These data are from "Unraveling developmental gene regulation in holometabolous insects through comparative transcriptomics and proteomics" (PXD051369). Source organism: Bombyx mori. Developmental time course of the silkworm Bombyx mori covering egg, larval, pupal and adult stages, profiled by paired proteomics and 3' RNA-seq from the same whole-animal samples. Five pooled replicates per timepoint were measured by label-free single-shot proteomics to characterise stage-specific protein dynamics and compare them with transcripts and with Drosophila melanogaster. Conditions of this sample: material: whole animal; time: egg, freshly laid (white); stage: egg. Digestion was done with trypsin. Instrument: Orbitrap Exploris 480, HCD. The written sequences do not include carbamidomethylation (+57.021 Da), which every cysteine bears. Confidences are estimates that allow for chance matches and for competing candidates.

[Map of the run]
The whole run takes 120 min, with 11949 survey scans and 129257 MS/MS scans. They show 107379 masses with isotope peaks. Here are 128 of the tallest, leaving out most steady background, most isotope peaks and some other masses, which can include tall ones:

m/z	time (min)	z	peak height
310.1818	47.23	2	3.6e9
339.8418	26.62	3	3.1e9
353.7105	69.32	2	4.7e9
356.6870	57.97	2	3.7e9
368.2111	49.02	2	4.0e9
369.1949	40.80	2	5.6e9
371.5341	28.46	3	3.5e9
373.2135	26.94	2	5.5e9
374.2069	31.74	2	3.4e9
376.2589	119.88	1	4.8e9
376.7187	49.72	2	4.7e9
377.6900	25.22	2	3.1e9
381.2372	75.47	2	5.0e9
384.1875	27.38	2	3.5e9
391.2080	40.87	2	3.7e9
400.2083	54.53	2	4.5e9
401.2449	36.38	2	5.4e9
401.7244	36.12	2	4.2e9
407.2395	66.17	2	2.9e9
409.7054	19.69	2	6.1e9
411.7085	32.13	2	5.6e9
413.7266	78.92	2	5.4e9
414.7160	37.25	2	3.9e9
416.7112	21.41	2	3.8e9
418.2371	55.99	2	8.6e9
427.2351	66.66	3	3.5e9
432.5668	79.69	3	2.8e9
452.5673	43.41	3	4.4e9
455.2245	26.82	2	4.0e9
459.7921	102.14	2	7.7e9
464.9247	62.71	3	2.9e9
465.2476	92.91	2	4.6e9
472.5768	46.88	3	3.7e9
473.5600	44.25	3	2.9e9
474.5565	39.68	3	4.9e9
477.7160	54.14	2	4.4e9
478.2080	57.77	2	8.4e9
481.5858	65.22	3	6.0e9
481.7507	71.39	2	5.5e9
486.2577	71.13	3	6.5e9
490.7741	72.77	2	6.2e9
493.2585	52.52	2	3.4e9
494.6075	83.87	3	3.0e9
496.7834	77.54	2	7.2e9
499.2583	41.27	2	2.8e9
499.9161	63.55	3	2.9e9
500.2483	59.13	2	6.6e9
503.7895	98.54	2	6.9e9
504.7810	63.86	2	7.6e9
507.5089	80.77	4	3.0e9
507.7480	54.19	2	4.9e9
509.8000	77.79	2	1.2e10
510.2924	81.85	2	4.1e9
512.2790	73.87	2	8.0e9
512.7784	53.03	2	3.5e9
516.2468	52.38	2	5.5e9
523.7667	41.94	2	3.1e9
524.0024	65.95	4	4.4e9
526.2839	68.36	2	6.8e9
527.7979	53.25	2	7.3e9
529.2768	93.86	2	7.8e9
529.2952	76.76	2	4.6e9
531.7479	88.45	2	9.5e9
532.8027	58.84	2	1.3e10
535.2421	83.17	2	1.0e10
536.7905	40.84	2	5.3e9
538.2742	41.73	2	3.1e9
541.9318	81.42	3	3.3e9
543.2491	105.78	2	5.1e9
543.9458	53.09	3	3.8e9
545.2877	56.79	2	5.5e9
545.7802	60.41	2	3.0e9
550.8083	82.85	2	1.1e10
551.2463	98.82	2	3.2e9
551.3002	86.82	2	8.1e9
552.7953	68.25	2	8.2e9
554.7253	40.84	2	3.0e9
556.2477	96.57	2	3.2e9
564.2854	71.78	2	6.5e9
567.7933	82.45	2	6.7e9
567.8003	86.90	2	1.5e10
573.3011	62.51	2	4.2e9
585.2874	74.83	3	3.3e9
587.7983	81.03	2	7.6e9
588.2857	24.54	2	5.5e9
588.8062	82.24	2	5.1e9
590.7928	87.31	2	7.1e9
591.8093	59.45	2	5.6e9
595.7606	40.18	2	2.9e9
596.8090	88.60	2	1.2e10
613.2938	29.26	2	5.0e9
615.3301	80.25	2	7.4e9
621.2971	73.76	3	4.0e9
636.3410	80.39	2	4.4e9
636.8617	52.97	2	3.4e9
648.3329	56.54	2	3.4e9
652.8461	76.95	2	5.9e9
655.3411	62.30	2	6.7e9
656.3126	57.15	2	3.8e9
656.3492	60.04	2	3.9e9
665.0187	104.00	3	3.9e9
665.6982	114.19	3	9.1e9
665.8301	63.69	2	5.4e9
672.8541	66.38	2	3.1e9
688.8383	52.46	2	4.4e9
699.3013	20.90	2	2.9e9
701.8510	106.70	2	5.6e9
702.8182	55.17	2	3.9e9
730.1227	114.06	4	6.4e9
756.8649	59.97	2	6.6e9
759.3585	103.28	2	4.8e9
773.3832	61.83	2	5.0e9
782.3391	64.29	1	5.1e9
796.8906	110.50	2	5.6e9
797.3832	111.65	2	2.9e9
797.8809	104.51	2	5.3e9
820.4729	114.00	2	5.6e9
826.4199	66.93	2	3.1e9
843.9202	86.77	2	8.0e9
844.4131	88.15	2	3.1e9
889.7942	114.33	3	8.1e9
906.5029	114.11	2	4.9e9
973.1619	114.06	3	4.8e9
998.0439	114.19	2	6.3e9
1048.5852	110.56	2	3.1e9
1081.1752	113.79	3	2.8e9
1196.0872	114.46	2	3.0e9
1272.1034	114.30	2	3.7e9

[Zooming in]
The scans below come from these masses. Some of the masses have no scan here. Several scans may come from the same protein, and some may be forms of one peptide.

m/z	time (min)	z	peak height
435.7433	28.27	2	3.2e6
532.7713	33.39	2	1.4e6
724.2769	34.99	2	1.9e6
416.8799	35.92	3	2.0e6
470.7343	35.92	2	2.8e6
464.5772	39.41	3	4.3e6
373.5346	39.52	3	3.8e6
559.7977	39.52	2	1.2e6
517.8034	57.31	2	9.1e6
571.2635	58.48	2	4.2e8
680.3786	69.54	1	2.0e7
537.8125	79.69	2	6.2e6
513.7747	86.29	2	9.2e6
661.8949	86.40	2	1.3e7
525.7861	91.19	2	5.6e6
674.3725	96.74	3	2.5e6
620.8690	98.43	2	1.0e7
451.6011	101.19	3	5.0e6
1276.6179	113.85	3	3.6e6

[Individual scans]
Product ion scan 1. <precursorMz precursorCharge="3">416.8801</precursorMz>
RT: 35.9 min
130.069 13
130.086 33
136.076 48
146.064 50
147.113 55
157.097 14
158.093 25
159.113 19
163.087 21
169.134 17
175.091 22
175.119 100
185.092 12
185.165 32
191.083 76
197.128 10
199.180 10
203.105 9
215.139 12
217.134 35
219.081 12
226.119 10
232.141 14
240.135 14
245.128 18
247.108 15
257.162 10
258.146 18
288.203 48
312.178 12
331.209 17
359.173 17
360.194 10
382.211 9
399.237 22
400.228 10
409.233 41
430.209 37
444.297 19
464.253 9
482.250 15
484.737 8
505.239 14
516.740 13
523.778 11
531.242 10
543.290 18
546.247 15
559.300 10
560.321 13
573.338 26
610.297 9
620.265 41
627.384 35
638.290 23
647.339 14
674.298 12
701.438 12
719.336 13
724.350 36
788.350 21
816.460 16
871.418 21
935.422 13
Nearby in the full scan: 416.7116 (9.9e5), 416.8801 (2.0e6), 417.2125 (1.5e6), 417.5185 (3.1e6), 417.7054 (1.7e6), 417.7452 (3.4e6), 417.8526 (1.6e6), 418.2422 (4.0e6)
Rank 1: MATEDKEIVGR
ID confidence: very high, 99%
Competing matches: none
Assignments:
* 158.093 = y1-NH3
* 175.091 = a2
* 175.119 = y1
* 232.141 = y2
* 331.209 = y3
* 444.297 = y4
* 464.253 = y8-H2O++
* 523.778 = y9++
* 559.300 = y10++
* 573.338 = y5
* 701.438 = y6
* 816.460 = y7

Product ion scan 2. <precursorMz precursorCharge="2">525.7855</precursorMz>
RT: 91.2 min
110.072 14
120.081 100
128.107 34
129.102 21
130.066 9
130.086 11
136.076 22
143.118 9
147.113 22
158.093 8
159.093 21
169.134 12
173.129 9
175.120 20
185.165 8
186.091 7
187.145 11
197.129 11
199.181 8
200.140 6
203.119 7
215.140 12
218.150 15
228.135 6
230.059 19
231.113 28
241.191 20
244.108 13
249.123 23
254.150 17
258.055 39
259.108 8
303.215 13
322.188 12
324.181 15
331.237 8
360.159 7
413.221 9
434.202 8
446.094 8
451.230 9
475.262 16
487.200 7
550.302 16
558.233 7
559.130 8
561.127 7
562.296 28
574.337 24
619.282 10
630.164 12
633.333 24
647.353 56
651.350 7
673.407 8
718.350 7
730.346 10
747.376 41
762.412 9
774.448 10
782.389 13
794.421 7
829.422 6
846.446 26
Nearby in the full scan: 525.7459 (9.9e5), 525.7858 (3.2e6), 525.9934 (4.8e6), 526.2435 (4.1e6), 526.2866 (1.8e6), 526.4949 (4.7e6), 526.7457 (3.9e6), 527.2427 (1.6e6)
Rank 1: EFTVGWIAK
ID confidence: very high, 99%
Competing matches: none
Assignments:
* 120.081 = immonium F
* 129.102 = y1-H2O
* 130.086 = y1-NH3
* 147.113 = y1
* 159.093 = immonium W
* 200.140 = y2-H2O
* 218.150 = y2
* 249.123 = a2
* 259.108 = b2-H2O
* 331.237 = y3
* 360.159 = b3-H2O
* 574.337 = y5
* 673.407 = y6
* 774.448 = y7

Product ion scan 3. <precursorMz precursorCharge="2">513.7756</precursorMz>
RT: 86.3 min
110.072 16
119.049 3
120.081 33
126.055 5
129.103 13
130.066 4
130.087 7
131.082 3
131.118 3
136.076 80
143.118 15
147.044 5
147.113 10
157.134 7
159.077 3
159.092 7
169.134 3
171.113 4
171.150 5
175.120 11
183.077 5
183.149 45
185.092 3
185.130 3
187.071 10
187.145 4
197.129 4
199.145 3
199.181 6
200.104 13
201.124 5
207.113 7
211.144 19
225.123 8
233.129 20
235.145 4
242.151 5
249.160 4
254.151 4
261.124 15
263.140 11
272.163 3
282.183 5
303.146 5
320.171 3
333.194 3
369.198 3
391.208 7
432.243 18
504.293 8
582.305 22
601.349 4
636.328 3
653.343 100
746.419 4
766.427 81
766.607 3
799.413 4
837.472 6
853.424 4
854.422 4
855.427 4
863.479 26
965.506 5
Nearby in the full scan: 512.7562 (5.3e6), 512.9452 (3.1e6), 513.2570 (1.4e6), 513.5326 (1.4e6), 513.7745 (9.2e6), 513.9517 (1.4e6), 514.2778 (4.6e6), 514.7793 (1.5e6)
Rank 1: YPLAYRPF
ID confidence: very high, 99%
Competing matches: none
Assignments:
* 120.081 = immonium F
* 136.076 = immonium Y
* 157.134 = LA-CO internal
* 183.149 = PL-CO internal
* 185.130 = LA internal
* 211.144 = PL internal
* 233.129 = a2
* 261.124 = b2
* 263.140 = y2
* 282.183 = PLA internal
* 320.171 = YR internal
* 391.208 = AYR internal
* 432.243 = y7++
* 504.293 = LAYR internal
* 582.305 = y4
* 601.349 = PLAYR internal
* 653.343 = y5
* 766.427 = y6
* 863.479 = y7

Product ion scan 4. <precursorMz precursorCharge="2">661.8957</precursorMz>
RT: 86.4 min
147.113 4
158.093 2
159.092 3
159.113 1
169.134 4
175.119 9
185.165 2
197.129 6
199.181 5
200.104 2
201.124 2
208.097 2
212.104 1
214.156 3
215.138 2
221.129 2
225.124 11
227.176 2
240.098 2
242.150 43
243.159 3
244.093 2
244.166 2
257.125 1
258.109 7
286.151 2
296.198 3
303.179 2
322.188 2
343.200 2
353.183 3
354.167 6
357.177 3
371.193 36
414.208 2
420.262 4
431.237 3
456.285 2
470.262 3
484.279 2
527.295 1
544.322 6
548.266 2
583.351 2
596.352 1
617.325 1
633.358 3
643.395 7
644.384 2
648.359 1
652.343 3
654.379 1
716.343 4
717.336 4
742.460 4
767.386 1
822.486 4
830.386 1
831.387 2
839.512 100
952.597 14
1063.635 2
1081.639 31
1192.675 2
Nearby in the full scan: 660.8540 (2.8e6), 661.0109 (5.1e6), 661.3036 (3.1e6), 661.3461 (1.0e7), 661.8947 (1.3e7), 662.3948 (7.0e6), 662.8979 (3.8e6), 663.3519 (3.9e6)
Rank 1: LQELPVVLQQR
ID confidence: very high, 99%
Competing matches: none
Assignments:
* 158.093 = y1-NH3
* 169.134 = PV-CO internal
* 175.119 = y1
* 197.129 = PV internal
* 214.156 = a2
* 225.124 = b2-NH3
* 240.098 = QE-H2O internal
* 242.150 = b2
* 257.125 = QQ internal
* 258.109 = QE internal
* 286.151 = y2-NH3
* 296.198 = PVV internal
* 303.179 = y2
* 343.200 = a3
* 353.183 = b3-H2O
* 354.167 = b3-NH3
* 371.193 = b3
* 414.208 = y3-NH3
* 420.262 = y7++
* 431.237 = y3
* 456.285 = a4
* 484.279 = b4
* 527.295 = y4-NH3
* 544.322 = y4
* 596.352 = y10-H2O++
* 643.395 = y5
* 742.460 = y6
* 822.486 = y7-NH3
* 839.512 = y7
* 952.597 = y8
* 1063.635 = y9-H2O
* 1081.639 = y9
* 1192.675 = y10-NH3
Likely interfering peptide: ILQDIAQQLQNPNNM[Oxidation]PK (3+, m/z 661.01): y1 147.113, b2 227.176, y2 244.166, b4 470.262, b5 583.351, b6 654.379, y6 716.343, y7 830.386

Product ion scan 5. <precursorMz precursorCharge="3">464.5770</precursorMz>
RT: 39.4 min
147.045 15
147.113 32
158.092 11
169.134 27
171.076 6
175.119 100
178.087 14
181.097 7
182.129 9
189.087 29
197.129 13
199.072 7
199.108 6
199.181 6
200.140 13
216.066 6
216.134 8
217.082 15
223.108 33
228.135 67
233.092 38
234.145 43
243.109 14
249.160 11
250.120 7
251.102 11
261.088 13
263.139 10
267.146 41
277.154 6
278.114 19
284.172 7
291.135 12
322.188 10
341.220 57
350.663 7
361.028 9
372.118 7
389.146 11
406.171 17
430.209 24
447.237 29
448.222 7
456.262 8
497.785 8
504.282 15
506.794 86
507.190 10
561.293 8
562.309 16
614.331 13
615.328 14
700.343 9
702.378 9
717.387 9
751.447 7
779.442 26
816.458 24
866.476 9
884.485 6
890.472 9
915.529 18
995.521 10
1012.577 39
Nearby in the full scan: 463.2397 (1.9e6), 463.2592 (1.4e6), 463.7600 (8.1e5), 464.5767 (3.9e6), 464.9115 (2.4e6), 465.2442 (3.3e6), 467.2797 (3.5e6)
Rank 1: YSEPVVRPTESK
ID confidence: very high, 99%
Competing matches: none
Assignments:
* 147.113 = y1
* 216.134 = y2-H2O
* 223.108 = a2
* 233.092 = b2-H2O
* 234.145 = y2
* 251.102 = b2
* 497.785 = y9-H2O++
* 506.794 = y9++
* 561.293 = y5
* 562.309 = y10-H2O++
* 717.387 = y6
* 816.458 = y7
* 915.529 = y8
* 1012.577 = y9

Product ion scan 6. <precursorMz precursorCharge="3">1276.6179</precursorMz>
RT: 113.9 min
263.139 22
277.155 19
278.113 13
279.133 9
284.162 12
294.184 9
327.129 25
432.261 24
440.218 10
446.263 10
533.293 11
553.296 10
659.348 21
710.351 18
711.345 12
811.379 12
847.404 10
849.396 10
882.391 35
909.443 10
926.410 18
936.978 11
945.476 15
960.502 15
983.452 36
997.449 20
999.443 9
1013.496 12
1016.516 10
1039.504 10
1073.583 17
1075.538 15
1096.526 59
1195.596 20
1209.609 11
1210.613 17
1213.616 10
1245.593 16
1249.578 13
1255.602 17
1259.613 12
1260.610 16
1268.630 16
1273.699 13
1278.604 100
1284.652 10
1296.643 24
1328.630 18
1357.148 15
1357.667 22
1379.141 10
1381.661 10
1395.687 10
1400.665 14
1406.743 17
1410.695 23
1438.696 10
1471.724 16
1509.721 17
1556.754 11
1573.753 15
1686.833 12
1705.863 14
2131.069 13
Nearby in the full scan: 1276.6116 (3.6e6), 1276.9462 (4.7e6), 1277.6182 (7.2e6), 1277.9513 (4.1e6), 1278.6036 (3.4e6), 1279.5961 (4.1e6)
Rank 1: unknown

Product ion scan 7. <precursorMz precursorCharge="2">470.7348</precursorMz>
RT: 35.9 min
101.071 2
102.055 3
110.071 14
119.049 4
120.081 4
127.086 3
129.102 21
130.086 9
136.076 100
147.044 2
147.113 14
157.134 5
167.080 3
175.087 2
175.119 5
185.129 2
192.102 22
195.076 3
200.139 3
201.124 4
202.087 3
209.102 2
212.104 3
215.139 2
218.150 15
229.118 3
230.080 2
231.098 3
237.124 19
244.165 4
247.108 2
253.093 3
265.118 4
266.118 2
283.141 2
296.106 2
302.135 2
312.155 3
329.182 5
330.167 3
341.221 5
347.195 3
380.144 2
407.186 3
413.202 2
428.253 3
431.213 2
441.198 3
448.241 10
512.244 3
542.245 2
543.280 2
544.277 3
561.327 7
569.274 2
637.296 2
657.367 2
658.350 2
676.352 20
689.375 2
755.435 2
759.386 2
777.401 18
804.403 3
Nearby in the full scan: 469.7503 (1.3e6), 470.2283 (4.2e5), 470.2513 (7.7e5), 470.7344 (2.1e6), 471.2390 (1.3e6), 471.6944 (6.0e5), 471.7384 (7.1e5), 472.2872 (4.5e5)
Rank 1: YTDLTEAK
ID confidence: very high, 99%
Competing matches: none
Assignments:
* 102.055 = immonium E
* 129.102 = y1-H2O
* 130.086 = y1-NH3
* 136.076 = immonium Y
* 147.113 = y1
* 200.139 = y2-H2O
* 201.124 = y2-NH3
* 215.139 = LT internal
* 218.150 = y2
* 229.118 = DL internal
* 231.098 = TE internal
* 237.124 = a2
* 247.108 = b2-H2O
* 265.118 = b2
* 302.135 = TEA internal
* 329.182 = y3-H2O
* 330.167 = y3-NH3
* 347.195 = y3
* 380.144 = b3
* 431.213 = y4-NH3
* 448.241 = y4
* 561.327 = y5
* 676.352 = y6
* 759.386 = y7-H2O
* 777.401 = y7

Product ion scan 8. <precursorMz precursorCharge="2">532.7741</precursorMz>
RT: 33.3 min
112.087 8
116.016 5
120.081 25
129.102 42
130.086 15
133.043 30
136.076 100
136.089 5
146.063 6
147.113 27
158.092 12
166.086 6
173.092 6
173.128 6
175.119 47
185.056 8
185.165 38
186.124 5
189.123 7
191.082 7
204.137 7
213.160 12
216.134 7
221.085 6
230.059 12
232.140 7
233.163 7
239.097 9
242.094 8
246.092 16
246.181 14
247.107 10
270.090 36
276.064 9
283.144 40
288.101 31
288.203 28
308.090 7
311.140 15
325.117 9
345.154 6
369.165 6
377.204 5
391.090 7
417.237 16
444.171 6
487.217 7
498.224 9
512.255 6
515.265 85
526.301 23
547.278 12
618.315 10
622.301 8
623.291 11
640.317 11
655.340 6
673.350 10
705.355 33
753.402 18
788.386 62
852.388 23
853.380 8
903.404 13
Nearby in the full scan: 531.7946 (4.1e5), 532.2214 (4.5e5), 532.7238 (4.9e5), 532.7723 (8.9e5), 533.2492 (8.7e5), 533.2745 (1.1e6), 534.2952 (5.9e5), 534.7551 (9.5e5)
Rank 1: LVM[Oxidation]SASEGVR
ID confidence: high, 90%
Competing matches: none
Assignments:
* 112.087 = immonium R-NH3
* 158.092 = y1-NH3
* 175.119 = y1
* 185.165 = a2
* 213.160 = b2
* 547.278 = y5
* 618.315 = y6
* 705.355 = y7
* 788.386 = y8-CH4SO
* 852.388 = y8

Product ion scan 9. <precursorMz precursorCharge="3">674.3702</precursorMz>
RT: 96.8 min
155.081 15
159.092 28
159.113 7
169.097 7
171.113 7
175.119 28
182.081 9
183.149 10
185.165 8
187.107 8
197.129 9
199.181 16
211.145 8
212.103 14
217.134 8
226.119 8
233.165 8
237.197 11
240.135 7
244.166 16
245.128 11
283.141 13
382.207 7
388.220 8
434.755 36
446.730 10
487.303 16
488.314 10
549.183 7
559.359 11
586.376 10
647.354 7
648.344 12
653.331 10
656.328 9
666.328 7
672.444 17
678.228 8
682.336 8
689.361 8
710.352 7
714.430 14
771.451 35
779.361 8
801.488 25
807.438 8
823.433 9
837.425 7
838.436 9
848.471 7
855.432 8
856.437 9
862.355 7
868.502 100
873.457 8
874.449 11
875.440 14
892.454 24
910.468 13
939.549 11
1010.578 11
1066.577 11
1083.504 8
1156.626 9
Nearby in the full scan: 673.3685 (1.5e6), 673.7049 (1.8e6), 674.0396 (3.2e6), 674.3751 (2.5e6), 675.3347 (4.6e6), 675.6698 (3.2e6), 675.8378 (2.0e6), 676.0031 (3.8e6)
Rank 1: GPAADGALGLSVAAPGGAVAAVAR as its M+2 isotope
ID confidence: very high, 99%
Competing matches: none
Assignments:
* 155.081 = b2
* 159.113 = SV-CO internal
* 169.097 = PA internal
* 171.113 = LG internal
* 175.119 = y1
* 187.107 = SV internal
* 212.103 = PGG internal
* 226.119 = b3
* 240.135 = PAA internal
* 283.141 = APGG internal
* 382.207 = PGGAV internal
* 434.755 = y10++
* 487.303 = y5
* 586.376 = y6
* 653.331 = b8
* 710.352 = b9
* 714.430 = y8
* 771.451 = y9
* 823.433 = b10
* 868.502 = y10
* 892.454 = b11-H2O
* 910.468 = b11
* 939.549 = y11
* 1010.578 = y12

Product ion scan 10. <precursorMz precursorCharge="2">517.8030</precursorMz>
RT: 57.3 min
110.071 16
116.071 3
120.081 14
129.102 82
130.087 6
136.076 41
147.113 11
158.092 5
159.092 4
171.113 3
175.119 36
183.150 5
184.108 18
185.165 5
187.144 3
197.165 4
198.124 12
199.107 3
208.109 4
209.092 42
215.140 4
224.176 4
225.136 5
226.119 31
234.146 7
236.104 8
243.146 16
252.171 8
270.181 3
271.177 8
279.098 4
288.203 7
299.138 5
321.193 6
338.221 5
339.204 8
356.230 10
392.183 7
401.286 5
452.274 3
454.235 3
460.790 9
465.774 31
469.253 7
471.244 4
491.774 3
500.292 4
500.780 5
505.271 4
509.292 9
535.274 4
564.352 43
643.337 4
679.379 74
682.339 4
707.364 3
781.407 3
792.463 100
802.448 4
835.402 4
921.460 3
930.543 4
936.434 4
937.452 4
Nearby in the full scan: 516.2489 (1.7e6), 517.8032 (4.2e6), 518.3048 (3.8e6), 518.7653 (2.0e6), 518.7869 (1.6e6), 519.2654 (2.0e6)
Rank 1: NKLDYIIR
ID confidence: very high, 99%
Competing matches: none
Assignments:
* 136.076 = immonium Y
* 158.092 = y1-NH3
* 175.119 = y1
* 225.136 = b2-H2O
* 226.119 = b2-NH3
* 243.146 = b2
* 271.177 = y2-NH3
* 279.098 = DY internal
* 288.203 = y2
* 338.221 = b3-H2O
* 339.204 = b3-NH3
* 356.230 = b3
* 392.183 = LDY internal
* 401.286 = y3
* 452.274 = y7-NH3++
* 454.235 = b4-NH3
* 509.292 = precursor-NH3++
* 564.352 = y4
* 679.379 = y5
* 792.463 = y6

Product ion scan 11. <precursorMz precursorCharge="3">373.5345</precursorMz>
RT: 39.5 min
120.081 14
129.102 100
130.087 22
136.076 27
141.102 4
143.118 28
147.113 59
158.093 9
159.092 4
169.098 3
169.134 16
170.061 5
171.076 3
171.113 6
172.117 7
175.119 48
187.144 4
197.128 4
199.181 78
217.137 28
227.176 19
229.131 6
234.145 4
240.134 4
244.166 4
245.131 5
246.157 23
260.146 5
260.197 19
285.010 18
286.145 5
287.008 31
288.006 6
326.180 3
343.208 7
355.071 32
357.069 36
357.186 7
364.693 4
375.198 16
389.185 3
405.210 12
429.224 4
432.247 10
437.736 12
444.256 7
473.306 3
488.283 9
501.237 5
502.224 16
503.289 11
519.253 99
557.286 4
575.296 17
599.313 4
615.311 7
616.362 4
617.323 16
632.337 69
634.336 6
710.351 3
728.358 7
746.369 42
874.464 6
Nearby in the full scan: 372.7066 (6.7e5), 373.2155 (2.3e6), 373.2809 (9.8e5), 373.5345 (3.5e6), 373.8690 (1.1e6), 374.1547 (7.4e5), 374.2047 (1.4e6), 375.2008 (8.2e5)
Rank 1: LMKEELEAR
ID confidence: very high, 99%
Competing matches: none
Assignments:
* 158.093 = y1-NH3
* 175.119 = y1
* 217.137 = a2
* 229.131 = y2-NH3
* 245.131 = b2
* 246.157 = y2
* 357.186 = y3-H2O
* 375.198 = y3
* 389.185 = MKE internal
* 429.224 = y7-NH3++
* 437.736 = y7++
* 488.283 = y4
* 599.313 = y5-H2O
* 617.323 = y5
* 728.358 = y6-H2O
* 746.369 = y6
* 874.464 = y7

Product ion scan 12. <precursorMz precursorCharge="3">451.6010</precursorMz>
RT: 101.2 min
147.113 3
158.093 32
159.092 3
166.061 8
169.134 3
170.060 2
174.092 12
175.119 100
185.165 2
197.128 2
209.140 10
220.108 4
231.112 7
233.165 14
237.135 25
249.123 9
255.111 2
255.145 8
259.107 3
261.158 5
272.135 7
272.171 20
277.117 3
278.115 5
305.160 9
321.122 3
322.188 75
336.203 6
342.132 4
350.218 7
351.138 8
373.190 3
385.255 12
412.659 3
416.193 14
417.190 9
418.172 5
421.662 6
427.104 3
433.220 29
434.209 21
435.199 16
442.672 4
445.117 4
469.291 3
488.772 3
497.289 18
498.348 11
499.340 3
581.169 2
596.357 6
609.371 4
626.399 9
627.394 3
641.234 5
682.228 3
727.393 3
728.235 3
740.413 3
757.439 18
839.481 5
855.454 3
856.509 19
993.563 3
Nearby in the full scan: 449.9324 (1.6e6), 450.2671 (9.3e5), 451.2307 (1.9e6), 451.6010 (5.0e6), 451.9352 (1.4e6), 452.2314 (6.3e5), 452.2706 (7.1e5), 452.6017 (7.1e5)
Rank 1: FLVHVMQLLPR
ID confidence: very high, 99%
Competing matches: none
Assignments:
* 158.093 = y1-NH3
* 175.119 = y1
* 209.140 = VH-CO internal
* 233.165 = a2
* 237.135 = VH internal
* 255.145 = y2-NH3
* 261.158 = b2
* 272.171 = y2
* 336.203 = VHV internal
* 350.218 = LVH internal
* 373.190 = MQL internal
* 385.255 = y3
* 469.291 = a4
* 488.772 = y8-NH3++
* 497.289 = b4
* 596.357 = b5
* 609.371 = y5-NH3
* 626.399 = y5
* 727.393 = b6
* 740.413 = y6-NH3
* 757.439 = y6
* 839.481 = y7-NH3
* 855.454 = b7
* 856.509 = y7
* 993.563 = y8

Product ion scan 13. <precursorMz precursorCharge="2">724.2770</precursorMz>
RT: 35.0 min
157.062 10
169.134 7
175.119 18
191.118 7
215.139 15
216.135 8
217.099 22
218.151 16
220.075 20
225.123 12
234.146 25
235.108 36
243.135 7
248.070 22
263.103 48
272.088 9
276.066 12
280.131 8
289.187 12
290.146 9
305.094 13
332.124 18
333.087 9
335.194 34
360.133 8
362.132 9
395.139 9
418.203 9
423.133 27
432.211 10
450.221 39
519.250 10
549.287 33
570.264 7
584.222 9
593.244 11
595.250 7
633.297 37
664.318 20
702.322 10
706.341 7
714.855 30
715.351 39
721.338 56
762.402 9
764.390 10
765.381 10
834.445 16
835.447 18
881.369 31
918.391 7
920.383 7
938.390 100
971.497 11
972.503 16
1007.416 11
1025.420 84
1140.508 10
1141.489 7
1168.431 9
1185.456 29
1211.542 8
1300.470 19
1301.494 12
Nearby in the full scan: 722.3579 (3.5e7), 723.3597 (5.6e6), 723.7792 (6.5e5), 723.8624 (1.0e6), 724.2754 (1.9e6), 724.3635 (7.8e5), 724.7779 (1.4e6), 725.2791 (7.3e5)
Rank 1: FDCSGCGDVDTSK
ID confidence: very high, 99%
Competing matches: none
Assignments:
* 216.135 = y2-H2O
* 220.075 = CS-CO internal
* 234.146 = y2
* 235.108 = a2
* 248.070 = CS internal
* 263.103 = b2
* 276.066 = DC internal
* 305.094 = CSG internal
* 333.087 = CGD internal
* 335.194 = y3
* 395.139 = a3
* 423.133 = b3
* 432.211 = y4-H2O
* 450.221 = y4
* 549.287 = y5
* 584.222 = y11-H2O++
* 664.318 = y6
* 721.338 = y7
* 881.369 = y8
* 920.383 = y9-H2O
* 938.390 = y9
* 1007.416 = y10-H2O
* 1025.420 = y10
* 1168.431 = y11-NH3
* 1185.456 = y11
* 1300.470 = y12

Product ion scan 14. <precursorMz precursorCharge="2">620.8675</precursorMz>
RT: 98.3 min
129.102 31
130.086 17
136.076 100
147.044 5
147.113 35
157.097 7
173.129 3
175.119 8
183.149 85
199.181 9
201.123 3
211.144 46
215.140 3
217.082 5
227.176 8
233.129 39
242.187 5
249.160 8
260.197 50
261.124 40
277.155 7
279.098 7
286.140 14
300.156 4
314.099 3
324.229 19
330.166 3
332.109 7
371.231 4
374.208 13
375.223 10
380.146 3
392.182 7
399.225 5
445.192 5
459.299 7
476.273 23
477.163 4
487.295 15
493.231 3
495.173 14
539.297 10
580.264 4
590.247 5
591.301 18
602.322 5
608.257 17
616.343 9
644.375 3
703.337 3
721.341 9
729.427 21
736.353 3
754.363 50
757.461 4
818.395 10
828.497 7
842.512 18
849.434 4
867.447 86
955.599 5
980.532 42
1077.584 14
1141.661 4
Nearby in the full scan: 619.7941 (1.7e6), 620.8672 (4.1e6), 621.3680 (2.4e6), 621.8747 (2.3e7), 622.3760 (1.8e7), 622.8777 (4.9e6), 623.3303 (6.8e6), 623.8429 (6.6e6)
Rank 1: VGEIILEVVNR
ID confidence: high, 90%
Competing matches: none
Assignments:
* 129.102 = a2
* 157.097 = b2
* 175.119 = y1
* 286.140 = b3
* 371.231 = a4
* 399.225 = b4
* 487.295 = y4
* 616.343 = y5
* 729.427 = y6
* 842.512 = y7
* 955.599 = y8
* 1141.661 = y10

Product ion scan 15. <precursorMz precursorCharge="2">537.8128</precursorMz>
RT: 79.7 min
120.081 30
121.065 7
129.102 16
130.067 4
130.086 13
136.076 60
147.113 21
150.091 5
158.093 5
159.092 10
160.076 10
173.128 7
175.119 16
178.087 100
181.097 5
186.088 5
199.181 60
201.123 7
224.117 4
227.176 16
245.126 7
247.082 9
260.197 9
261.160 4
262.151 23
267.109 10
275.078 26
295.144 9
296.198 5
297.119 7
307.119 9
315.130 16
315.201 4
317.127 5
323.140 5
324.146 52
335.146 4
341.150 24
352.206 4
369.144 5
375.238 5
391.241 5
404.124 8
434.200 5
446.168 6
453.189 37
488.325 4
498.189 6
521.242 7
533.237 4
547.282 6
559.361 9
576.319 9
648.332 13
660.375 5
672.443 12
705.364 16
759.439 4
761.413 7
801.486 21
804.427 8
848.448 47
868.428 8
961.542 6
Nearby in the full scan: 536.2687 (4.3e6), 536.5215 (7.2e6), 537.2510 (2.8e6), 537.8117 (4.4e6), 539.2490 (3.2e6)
Rank 1: IISLTIGDSR
ID confidence: very high, 99%
Competing matches: none
Assignments:
* 158.093 = y1-NH3
* 175.119 = y1
* 199.181 = a2
* 227.176 = b2
* 245.126 = y2-NH3
* 262.151 = y2
* 296.198 = b3-H2O
* 434.200 = y4
* 547.282 = y5
* 648.332 = y6
* 761.413 = y7
* 848.448 = y8

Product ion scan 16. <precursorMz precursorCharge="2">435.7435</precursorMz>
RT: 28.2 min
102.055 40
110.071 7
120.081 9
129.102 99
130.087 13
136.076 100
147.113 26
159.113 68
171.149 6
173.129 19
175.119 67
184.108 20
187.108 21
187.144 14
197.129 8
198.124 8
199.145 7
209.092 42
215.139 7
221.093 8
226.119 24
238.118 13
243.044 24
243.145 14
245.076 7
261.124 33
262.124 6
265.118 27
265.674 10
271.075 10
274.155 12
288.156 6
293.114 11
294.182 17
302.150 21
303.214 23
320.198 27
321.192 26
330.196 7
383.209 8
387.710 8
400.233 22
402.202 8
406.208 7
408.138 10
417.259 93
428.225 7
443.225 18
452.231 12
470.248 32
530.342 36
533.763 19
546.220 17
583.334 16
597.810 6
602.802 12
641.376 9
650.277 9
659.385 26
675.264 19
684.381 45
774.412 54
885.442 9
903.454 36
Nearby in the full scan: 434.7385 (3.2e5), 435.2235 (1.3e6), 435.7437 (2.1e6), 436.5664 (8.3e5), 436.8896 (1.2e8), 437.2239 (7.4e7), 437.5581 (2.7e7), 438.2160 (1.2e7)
Rank 1: SVTLSAHR
ID confidence: very high, 98%
Competing matches: none
Assignments:
* 110.071 = immonium H
* 159.113 = a2
* 175.119 = y1
* 187.108 = b2
* 288.156 = b3
* 470.248 = y4
* 583.334 = y5
* 684.381 = y6

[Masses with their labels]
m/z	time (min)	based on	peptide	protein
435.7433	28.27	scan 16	SVTLSAHR	Tripeptidyl-peptidase 2 (A0A8R1WFF1)
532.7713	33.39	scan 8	LVM[Oxidation]SASEGVR	Tripeptidyl-peptidase 2 (A0A8R1WFF1)
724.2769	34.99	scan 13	FDCSGCGDVDTSK	Tripeptidyl-peptidase 2 (A0A8R1WFF1)
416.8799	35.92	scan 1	MATEDKEIVGR	Tripeptidyl-peptidase 2 (A0A8R1WFF1)
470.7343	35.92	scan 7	YTDLTEAK	Tripeptidyl-peptidase 2 (A0A8R1WFF1)
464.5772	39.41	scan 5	YSEPVVRPTESK	Tripeptidyl-peptidase 2 (A0A8R1WFF1)
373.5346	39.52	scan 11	LMKEELEAR	Tripeptidyl-peptidase 2 (A0A8R1WFF1)
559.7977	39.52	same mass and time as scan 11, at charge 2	LMKEELEAR	Tripeptidyl-peptidase 2 (A0A8R1WFF1)
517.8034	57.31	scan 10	NKLDYIIR	protein-serine/threonine phosphatase (A0A8R2CAB1)
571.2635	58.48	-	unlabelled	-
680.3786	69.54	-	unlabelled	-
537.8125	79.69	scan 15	IISLTIGDSR	Tripeptidyl-peptidase 2 (A0A8R1WFF1)
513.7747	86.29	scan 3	YPLAYRPF	Tripeptidyl-peptidase 2 (A0A8R1WFF1)
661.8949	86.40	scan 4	LQELPVVLQQR	Tripeptidyl-peptidase 2 (A0A8R1WFF1)
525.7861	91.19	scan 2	EFTVGWIAK	Tripeptidyl-peptidase 2 (A0A8R1WFF1)
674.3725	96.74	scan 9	GPAADGALGLSVAAPGGAVAAVAR as its M+2 isotope	Tripeptidyl-peptidase 2 (A0A8R1WFF1)
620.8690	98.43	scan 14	VGEIILEVVNR	Tripeptidyl-peptidase 2 (A0A8R1WFF1)
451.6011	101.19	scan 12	FLVHVMQLLPR	Tripeptidyl-peptidase 2 (A0A8R1WFF1)
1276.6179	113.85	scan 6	unlabelled	-

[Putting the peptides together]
- Scans 1, 2, 3, 4, 5, 7, 8, 9, 11, 12, 13, 14, 15 and 16: 14 peptides of Tripeptidyl-peptidase 2 (A0A8R1WFF1). These scans cover residues 133-145, 238-246, 360-369, 414-424, 487-510, 761-782, 847-864, 876-887, 987-997, 1106-1114, 1256-1263 and 1325-1332 of its 1332 residues.